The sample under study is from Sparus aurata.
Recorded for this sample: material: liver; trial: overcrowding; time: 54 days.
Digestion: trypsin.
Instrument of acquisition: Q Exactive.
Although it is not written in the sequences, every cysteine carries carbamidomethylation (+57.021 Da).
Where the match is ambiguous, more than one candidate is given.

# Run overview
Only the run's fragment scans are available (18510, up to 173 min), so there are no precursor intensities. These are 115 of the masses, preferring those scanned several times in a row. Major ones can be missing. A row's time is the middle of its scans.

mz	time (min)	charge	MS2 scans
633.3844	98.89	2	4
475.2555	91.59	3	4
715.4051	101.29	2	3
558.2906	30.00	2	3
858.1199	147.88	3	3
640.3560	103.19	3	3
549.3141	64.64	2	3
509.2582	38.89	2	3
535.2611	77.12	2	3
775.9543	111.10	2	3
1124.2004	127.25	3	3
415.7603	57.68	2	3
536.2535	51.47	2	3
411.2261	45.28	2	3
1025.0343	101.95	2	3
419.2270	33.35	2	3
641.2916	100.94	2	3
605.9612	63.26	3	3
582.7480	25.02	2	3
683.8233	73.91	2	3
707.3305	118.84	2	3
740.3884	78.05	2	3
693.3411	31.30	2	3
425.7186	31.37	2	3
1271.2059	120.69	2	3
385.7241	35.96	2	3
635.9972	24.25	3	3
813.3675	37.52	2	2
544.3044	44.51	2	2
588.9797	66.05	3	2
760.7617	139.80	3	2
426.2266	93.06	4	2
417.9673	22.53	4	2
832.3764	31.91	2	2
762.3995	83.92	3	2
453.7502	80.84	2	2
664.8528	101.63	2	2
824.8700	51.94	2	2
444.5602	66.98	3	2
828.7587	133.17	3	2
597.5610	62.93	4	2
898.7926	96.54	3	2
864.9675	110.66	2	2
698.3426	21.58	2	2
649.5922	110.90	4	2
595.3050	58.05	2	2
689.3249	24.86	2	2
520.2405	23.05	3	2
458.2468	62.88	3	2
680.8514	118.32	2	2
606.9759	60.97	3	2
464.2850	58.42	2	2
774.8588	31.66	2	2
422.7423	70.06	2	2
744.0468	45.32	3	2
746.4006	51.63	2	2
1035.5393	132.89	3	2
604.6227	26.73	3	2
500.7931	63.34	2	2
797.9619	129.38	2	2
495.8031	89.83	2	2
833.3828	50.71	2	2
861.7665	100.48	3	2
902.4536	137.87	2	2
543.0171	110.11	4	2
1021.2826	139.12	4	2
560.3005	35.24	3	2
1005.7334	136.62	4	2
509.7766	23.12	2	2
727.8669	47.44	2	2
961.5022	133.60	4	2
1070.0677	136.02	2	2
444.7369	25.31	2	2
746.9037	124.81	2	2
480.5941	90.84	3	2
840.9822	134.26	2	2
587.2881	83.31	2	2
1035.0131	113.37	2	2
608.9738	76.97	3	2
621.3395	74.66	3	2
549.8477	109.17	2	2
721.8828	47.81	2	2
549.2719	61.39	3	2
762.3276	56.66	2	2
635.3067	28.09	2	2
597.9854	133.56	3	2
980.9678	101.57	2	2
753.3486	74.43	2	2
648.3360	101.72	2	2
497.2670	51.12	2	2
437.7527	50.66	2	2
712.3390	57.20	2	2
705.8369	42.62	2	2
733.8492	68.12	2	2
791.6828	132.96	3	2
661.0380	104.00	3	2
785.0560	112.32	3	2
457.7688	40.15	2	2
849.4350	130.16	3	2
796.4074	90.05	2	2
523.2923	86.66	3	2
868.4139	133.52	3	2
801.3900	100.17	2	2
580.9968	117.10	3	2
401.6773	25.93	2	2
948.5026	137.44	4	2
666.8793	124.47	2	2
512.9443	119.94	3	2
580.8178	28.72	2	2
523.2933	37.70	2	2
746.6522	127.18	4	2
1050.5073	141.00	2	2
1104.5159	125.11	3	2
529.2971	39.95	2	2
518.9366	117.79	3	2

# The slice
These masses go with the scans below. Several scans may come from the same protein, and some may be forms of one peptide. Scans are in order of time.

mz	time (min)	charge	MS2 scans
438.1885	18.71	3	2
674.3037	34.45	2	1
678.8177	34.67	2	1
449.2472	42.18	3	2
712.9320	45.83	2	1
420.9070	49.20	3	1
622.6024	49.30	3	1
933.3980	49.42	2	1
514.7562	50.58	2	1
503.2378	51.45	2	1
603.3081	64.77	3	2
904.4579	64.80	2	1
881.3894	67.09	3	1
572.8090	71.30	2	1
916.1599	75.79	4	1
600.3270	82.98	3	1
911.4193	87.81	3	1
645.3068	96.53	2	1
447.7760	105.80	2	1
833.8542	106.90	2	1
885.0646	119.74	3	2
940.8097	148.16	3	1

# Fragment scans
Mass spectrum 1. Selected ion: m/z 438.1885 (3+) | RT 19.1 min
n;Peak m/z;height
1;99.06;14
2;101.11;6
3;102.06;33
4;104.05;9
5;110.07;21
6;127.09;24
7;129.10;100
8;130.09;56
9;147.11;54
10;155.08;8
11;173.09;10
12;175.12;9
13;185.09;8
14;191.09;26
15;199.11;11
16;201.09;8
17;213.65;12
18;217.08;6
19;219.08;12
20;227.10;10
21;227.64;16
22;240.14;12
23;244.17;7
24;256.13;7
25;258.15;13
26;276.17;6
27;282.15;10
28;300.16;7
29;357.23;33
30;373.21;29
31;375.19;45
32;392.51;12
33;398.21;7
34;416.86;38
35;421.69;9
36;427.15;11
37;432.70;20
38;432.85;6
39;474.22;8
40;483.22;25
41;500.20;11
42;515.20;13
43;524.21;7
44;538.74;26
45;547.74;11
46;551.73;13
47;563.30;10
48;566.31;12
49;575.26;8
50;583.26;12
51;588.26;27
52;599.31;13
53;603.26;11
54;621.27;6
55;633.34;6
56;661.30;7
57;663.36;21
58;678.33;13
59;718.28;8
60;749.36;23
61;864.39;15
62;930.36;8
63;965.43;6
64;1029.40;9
Rank 1: M[+15.9949]AETDADRMEK, high
Assigned peaks: y1-H2O at 129.10 | y1-NH3 at 130.09 | y1 at 147.11 | y6^2 at 375.19 | precursor-CH4SO^3 at 416.86 | imm E at 102.06 | y9-H2O^2 at 538.74 | a2 at 191.09 | y8^2 at 483.22 | y6 at 749.36 | y7^2 at 432.70 | y7 at 864.39 | y5 at 678.33 | y2-H2O at 258.15 | b2 at 219.08 | y10^2 at 583.26 | y9^2 at 547.74 | b5-CH4SO at 500.20 | y4 at 563.30 | y4^2 at 282.15 | imm M at 104.05 | y8-H2O^2 at 474.22 | b2-CH4SO at 155.08 | y5-NH3 at 661.30 | imm K at 101.11 | y8 at 965.43

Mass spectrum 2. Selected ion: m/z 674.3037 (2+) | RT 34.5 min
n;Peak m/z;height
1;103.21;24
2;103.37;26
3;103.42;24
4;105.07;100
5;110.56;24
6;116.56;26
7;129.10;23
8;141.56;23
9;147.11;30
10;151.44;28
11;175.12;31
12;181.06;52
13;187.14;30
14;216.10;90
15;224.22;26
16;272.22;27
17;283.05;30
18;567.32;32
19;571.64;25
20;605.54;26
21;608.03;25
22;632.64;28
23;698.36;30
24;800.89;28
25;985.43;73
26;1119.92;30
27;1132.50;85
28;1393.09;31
Rank 1: SQFGDDMTYKR, high
Assigned peaks: b2 at 216.10 | y9 at 1132.50 | y8 at 985.43 | y4 at 567.32 | y1 at 175.12 | y5 at 698.36

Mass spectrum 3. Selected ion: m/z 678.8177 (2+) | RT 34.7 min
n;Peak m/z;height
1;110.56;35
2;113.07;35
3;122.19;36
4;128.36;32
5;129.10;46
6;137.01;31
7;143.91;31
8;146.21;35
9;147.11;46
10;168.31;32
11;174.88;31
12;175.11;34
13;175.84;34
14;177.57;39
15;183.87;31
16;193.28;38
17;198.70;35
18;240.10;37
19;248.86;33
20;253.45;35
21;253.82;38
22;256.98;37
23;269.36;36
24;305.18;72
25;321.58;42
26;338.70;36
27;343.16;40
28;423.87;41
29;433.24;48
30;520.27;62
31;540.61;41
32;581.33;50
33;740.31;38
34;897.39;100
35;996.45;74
Rank 1: GTTTVDDFSQGTK, high
Assigned peaks: y8 at 897.39 | y9 at 996.45 | y3 at 305.18 | y5 at 520.27 | y4 at 433.24 | y1-H2O at 129.10 | y1 at 147.11 | b4-H2O at 343.16

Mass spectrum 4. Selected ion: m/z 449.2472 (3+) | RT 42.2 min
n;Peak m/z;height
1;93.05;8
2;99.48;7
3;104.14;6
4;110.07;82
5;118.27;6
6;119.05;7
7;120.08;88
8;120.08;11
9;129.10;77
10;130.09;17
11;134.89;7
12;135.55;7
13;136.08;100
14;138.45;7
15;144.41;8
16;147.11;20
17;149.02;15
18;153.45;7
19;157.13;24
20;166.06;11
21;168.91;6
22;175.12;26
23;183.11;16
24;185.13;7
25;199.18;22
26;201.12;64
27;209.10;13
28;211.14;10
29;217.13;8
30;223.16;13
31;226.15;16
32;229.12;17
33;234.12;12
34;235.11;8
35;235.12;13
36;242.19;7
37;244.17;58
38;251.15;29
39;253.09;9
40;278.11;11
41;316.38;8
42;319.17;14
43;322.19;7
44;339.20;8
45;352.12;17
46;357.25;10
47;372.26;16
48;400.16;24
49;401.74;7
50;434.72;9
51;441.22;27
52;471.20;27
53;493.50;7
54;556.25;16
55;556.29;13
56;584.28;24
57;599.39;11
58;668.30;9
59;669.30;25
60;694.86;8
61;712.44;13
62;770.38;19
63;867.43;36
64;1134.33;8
Rank 1: FDHALYNLKPK, high
Assigned peaks: imm Y at 136.08 | imm F at 120.08 | imm H at 110.07 | y1-H2O at 129.10 | y2 at 244.17 | b4 at 471.20 | b5 at 584.28 | b3 at 400.16 | y1 at 147.11 | y1-NH3 at 130.09 | y2-H2O at 226.15 | y3 at 372.26 | a5 at 556.29 | y5 at 599.39 | a2 at 235.11 | int(HAL) at 322.19

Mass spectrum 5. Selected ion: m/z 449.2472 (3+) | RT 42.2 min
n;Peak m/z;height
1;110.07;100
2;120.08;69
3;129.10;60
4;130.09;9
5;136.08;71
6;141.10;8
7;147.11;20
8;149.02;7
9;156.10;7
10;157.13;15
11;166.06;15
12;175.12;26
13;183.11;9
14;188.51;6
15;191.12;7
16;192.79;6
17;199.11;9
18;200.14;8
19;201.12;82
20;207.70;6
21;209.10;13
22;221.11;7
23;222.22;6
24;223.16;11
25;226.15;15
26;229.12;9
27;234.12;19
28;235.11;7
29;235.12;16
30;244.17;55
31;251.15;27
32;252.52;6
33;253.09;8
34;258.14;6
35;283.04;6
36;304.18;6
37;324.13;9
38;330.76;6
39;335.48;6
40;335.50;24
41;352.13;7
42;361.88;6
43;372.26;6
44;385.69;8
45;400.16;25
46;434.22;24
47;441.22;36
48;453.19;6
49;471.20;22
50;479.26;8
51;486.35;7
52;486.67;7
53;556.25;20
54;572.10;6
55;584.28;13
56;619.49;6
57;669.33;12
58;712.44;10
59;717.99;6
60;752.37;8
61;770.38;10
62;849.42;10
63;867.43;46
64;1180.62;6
Same precursor as scan 4 and at about the same time. Shared peaks include that scan's b3, b4, b5, y1, y2 and y3.
Rank 1: FDHALYNLKPK, high
Assigned peaks: imm H at 110.07 | imm Y at 136.08 | imm F at 120.08 | y1-H2O at 129.10 | y2 at 244.17 | b3 at 400.16 | b4 at 471.20 | y1 at 147.11 | y2-H2O at 226.15 | b5 at 584.28 | int(DHA) at 324.13 | y1-NH3 at 130.09 | a2 at 235.11 | y3 at 372.26 | b4-H2O at 453.19 | y9^3 at 361.88

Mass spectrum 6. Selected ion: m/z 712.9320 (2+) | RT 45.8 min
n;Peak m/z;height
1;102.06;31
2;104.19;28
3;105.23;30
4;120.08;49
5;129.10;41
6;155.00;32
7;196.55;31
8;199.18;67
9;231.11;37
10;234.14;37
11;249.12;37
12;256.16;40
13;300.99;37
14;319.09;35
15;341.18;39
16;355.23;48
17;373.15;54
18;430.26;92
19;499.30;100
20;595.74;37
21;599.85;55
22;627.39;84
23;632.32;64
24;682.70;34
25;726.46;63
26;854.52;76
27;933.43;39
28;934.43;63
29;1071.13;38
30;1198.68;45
Rank 1: ILSGTVQVKPNIR, fairly high
Assigned peaks: y4 at 499.30 | y5 at 627.39 | y7 at 854.52 | a2 at 199.18 | y6 at 726.46 | y11^2 at 599.85 | y11 at 1198.68

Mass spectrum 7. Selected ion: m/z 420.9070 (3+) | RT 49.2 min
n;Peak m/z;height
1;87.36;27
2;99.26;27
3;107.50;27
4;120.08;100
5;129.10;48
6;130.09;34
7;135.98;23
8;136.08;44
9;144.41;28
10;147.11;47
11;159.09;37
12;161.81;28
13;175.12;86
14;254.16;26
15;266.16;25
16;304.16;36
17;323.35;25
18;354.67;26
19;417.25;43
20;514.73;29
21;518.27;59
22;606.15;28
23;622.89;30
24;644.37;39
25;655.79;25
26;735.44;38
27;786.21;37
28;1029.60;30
Rank 1: RPYTVNLIER, high
Assigned peaks: y1 at 175.12 | b4 at 518.27 | imm Y at 136.08 | y3 at 417.25 | y5 at 644.37 | y2 at 304.16 | b2 at 254.16

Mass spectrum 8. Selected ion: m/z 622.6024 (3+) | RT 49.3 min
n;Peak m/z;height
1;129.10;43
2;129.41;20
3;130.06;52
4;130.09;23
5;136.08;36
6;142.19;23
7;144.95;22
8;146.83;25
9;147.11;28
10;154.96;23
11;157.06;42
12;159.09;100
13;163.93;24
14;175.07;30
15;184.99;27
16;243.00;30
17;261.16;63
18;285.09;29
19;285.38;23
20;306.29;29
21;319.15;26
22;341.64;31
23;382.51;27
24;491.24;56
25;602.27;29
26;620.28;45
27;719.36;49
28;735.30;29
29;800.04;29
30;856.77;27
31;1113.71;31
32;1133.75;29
Rank 1: SDFSHSGQWDVETENK, fairly high
Assigned peaks: imm W at 159.09 | y2 at 261.16 | y4 at 491.24 | y6 at 719.36 | y5 at 620.28 | y1-H2O at 129.10 | a2 at 175.07 | y5-H2O at 602.27 | y1 at 147.11 | y1-NH3 at 130.09

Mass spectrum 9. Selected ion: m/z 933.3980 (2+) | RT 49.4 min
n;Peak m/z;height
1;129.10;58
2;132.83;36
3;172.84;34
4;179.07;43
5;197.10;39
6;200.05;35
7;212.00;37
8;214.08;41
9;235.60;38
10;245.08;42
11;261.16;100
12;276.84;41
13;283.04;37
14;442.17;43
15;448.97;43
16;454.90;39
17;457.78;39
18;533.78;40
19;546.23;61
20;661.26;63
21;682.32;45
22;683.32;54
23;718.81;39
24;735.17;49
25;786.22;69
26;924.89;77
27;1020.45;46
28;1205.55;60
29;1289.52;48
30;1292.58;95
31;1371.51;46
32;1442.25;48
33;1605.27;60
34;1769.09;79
Rank 1: SDFSHSGQWDVETENK, fairly high
Assigned peaks: y2 at 261.16 | y11 at 1292.58 | precursor-NH3^2 at 924.89 | b6 at 661.26 | y10 at 1205.55 | y1-H2O at 129.10 | y8 at 1020.45

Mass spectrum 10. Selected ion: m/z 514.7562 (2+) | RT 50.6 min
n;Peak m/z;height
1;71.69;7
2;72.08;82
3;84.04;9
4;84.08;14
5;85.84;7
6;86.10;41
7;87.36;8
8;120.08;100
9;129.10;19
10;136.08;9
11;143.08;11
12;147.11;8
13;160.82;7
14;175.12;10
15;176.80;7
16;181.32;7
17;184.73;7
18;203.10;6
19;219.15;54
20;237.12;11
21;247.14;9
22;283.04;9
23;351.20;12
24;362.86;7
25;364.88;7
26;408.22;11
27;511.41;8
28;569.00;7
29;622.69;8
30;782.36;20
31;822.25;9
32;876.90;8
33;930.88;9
Rank 1: VFGESTGFGK, fairly high
Assigned peaks: imm F at 120.08 | imm V at 72.08 | a2 at 219.15 | y8 at 782.36 | y1-H2O at 129.10 | imm K-NH3 at 84.08 | y3 at 351.20 | y4 at 408.22 | b2 at 247.14 | imm E-H2O at 84.04 | y1 at 147.11

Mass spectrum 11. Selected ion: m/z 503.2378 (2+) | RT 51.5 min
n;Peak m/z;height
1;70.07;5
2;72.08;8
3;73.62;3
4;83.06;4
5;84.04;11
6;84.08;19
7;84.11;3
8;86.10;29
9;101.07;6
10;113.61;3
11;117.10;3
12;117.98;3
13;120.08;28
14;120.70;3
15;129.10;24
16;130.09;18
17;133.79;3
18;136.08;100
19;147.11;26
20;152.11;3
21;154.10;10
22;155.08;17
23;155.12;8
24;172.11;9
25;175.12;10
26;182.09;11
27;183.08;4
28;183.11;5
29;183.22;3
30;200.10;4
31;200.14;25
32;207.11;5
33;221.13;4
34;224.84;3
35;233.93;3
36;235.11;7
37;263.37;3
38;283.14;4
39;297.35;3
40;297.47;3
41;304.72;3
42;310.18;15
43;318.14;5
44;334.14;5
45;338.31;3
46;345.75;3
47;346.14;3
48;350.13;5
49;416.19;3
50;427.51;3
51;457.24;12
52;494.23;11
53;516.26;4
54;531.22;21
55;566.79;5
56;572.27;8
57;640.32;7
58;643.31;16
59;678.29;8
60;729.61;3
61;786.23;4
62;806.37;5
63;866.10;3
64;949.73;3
Rank 1: QAYADFYK, high
Assigned peaks: imm Y at 136.08 | imm F at 120.08 | y1 at 147.11 | y1-H2O at 129.10 | b5-H2O at 531.22 | imm K-NH3 at 84.08 | y1-NH3 at 130.09 | y5 at 643.31 | y2 at 310.18 | y3 at 457.24 | precursor-H2O^2 at 494.23 | imm Q-NH3 at 84.04 | b2-H2O at 182.09 | a2 at 172.11 | y4 at 572.27 | b6-H2O at 678.29 | int(AY) at 235.11 | a1 at 101.07 | y6 at 806.37 | int(YAD) at 350.13 | int(ADF) at 334.14 | int(AY-CO) at 207.11 | b2-NH3 at 183.08 | b2 at 200.10 | b3-NH3 at 346.14 | b4-H2O at 416.19

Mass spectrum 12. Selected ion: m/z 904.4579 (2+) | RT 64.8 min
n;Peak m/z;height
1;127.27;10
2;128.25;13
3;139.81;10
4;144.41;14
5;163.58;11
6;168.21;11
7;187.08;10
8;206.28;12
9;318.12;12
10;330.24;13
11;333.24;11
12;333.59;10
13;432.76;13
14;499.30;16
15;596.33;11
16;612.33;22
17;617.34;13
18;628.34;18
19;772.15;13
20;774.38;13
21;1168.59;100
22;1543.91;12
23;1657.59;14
Rank 1: LFNQHPTLNDELPNR, fairly high
Assigned peaks: y10 at 1168.59 | y5 at 628.34 | y4 at 499.30 | y13^2 at 774.38

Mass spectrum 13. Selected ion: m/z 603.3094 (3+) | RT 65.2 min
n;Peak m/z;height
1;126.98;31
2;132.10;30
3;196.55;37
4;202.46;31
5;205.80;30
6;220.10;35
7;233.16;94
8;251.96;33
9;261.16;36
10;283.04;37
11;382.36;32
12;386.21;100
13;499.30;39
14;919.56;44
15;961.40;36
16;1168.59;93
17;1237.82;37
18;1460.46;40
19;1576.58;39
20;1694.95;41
Rank 1: LFNQHPTLNDELPNR, fairly high
Assigned peaks: y3 at 386.21 | a2 at 233.16 | y10 at 1168.59 | y4 at 499.30 | b2 at 261.16

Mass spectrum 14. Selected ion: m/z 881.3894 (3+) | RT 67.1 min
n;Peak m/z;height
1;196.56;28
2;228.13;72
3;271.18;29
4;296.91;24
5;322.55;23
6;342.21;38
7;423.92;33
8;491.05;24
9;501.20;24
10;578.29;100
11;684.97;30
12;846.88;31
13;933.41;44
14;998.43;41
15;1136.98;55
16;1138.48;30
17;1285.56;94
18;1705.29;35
Rank 1: GGIAAYNMGDGNVHSYENVDGSTTGR, low
Assigned peaks: y6 at 578.29 | y12 at 1285.56 | b3 at 228.13 | y21^2 at 1136.98 | y19^2 at 998.43 | y16^2 at 846.88

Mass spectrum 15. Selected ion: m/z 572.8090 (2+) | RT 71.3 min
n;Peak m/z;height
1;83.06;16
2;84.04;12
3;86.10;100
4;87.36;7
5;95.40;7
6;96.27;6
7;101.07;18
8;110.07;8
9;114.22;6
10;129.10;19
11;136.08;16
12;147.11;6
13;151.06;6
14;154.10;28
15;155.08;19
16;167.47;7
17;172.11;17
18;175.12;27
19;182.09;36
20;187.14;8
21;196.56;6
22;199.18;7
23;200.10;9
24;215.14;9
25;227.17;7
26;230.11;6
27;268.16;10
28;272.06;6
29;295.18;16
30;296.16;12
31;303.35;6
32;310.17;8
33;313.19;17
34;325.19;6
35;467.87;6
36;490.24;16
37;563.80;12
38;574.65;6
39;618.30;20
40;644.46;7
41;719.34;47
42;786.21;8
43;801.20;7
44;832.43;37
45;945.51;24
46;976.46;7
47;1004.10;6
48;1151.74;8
Rank 1: QAILTQWER, high
Assigned peaks: imm L/I at 86.10 | y5 at 719.34 | y6 at 832.43 | b2-H2O at 182.09 | y1 at 175.12 | y7 at 945.51 | y4 at 618.30 | a1 at 101.07 | a2 at 172.11 | b3 at 313.19 | y3 at 490.24 | b3-H2O at 295.18 | precursor-H2O^2 at 563.80 | imm E-H2O at 84.04 | b3-NH3 at 296.16 | b2 at 200.10 | int(LT) at 215.14 | int(LT-CO) at 187.14 | int(IL) at 227.17 | int(IL-CO) at 199.18 | int(TQ) at 230.11

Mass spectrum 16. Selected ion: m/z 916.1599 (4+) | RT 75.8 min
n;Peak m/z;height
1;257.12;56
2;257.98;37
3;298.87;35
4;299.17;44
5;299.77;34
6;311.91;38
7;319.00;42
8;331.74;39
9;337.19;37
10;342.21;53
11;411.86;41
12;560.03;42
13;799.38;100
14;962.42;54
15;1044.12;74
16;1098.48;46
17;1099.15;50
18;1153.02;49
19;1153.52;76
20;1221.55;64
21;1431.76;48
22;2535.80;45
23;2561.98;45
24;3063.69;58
Rank 1: GGIAAYNMGDGNVHSYENVDGSTTGRDYSNDVVAR, low
Assigned peaks: y15^2 at 799.38 | y21^2+i at 1153.52 | y22^2 at 1221.55 | y21^2 at 1153.02 | b4 at 299.17 | y6^2 at 337.19

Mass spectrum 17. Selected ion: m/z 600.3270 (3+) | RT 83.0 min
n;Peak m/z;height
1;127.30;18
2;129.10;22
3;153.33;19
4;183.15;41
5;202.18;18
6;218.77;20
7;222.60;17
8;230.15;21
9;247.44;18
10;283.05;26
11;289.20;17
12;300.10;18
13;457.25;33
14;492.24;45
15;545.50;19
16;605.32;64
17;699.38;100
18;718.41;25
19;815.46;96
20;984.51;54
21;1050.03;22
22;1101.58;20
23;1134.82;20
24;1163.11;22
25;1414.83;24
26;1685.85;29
Rank 1: RTQAIEIGDPLLESTR, fairly high
Assigned peaks: b6 at 699.38 | y7 at 815.46 | y5 at 605.32 | b9 at 984.51 | y4 at 492.24 | b4 at 457.25 | y6 at 718.41

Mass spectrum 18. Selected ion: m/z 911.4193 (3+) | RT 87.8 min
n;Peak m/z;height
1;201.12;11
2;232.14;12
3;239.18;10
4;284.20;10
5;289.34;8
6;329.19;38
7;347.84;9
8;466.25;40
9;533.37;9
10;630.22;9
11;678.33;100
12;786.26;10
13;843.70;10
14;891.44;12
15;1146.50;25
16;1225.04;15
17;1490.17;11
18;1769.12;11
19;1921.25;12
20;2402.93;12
Rank 1: no peptide assigned

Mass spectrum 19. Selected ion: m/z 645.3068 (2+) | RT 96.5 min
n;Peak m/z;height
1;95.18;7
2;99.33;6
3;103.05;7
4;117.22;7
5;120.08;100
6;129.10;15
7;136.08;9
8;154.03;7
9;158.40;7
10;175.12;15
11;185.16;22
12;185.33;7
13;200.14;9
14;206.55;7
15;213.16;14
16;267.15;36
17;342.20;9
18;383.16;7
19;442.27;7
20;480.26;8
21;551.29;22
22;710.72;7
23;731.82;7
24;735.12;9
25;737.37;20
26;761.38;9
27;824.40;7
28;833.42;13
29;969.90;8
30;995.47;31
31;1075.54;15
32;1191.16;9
Rank 1: FFGNSWAAAYR, high
Assigned peaks: imm F at 120.08 | a2 at 267.15 | y9 at 995.47 | y5 at 551.29 | y6 at 737.37 | y1 at 175.12 | imm Y at 136.08 | y4 at 480.26 | y7 at 824.40

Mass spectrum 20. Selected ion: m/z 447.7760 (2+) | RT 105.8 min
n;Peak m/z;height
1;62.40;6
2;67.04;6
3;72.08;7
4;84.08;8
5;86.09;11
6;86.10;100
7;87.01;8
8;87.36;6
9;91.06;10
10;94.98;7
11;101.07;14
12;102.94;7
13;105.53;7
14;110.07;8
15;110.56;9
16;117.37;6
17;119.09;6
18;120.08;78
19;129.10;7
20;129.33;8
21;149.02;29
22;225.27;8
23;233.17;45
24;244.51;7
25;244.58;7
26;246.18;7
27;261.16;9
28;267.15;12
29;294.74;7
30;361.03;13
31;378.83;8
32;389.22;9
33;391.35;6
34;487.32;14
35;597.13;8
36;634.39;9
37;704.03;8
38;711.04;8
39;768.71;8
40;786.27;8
Rank 1: unknown

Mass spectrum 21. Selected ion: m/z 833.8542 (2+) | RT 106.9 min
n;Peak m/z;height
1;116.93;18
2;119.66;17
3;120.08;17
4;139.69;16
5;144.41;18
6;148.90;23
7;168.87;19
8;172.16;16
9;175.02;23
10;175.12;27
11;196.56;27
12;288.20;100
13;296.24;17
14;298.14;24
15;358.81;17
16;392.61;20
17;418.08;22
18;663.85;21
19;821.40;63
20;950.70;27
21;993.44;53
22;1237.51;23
Rank 1: DSLNDEGDWTMDIR, fairly high
Assigned peaks: y2 at 288.20 | y6 at 821.40 | y8 at 993.44 | y1 at 175.12 | b3-H2O at 298.14 | y10 at 1237.51

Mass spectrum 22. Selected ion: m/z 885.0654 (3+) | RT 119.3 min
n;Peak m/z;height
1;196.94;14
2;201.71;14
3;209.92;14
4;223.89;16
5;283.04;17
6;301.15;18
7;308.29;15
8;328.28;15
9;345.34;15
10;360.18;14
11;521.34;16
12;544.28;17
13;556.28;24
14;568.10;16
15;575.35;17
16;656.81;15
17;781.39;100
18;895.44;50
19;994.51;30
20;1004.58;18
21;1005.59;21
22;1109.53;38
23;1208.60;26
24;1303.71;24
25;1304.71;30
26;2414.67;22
Rank 1: DGWGDGGNAWGLMQVDVNPQGGGHTK, low
Assigned peaks: y8 at 781.39 | y9 at 895.44 | y11 at 1109.53 | y10 at 994.51 | y12 at 1208.60 | y6 at 556.28

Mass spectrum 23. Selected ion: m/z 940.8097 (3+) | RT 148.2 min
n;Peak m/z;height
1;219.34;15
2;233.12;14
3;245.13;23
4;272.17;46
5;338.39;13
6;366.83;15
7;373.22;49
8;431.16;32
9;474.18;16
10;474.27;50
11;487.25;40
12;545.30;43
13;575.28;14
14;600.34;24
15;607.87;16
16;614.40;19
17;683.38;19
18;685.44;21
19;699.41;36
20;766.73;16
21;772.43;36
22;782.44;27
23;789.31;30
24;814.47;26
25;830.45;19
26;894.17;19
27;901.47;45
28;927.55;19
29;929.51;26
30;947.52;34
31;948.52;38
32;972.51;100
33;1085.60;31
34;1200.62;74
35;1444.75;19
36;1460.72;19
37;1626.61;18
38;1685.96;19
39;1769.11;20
Rank 1: VPFLEITFPSMDSGVDLAENLATTPR, fairly high
Assigned peaks: y9 at 972.51 | y11 at 1200.62 | y4 at 474.27 | y3 at 373.22 | y2 at 272.17 | y8 at 901.47 | y5 at 545.30 | int(PFLE) at 487.25 | b8+i at 948.52 | b6 at 699.41 | y7 at 772.43 | b8 at 947.52 | int(PSMD) at 431.16 | y10 at 1085.60 | b7-H2O at 782.44 | b8-H2O at 929.51 | int(PFLEI) at 600.34 | int(PF) at 245.13

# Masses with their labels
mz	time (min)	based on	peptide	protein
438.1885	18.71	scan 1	M[+15.9949]AETDADRMEK	lys
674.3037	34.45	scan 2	SQFGDDMTYKR	UGT1A1
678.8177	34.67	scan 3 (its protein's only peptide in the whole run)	GTTTVDDFSQGTK	dpysl3 (rests on one peptide)
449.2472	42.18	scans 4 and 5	FDHALYNLKPK	Flavin-containing monooxygenase (A0A671V0K1)
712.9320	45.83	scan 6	ILSGTVQVKPNIR	Flavin-containing monooxygenase (A0A671V0K1)
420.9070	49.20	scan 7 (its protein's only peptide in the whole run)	RPYTVNLIER	SBDS (rests on one peptide)
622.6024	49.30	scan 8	SDFSHSGQWDVETENK	Flavin-containing monooxygenase (A0A671V0K1)
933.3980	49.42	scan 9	SDFSHSGQWDVETENK	Flavin-containing monooxygenase (A0A671V0K1)
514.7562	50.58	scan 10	VFGESTGFGK	si:dkey-51e6.1
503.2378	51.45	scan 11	QAYADFYK	COX6c1
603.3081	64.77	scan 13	LFNQHPTLNDELPNR	a variant or close relative of Flavin-containing monooxygenase (A0A671V0K1)
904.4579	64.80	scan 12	LFNQHPTLNDELPNR	a variant or close relative of Flavin-containing monooxygenase (A0A671V0K1)
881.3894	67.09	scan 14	GGIAAYNMGDGNVHSYENVDGSTTGR (uncertain)	Lysozyme g (A0A671VPW1), if the peptide is right
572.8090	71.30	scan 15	QAILTQWER	Flavin-containing monooxygenase (A0A671V0K1)
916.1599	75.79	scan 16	GGIAAYNMGDGNVHSYENVDGSTTGRDYSNDVVAR (uncertain)	Lysozyme g (A0A671VPW1), if the peptide is right
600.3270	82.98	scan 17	RTQAIEIGDPLLESTR	aldh9a1b
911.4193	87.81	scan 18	unknown	-
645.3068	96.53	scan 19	FFGNSWAAAYR	AKR7L
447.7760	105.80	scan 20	unknown	-
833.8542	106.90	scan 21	DSLNDEGDWTMDIR	PFN2
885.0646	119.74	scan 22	DGWGDGGNAWGLMQVDVNPQGGGHTK (uncertain)	lys, if the peptide is right
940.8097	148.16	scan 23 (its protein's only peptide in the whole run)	VPFLEITFPSMDSGVDLAENLATTPR	Sulfotransferase (A0A671VKR8) (rests on one peptide)

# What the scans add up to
- Scans 4, 5, 6, 8, 9, 12, 13 and 15: 5 peptides of Flavin-containing monooxygenase (LOC115592073, A0A671V0K1) or of its close relatives.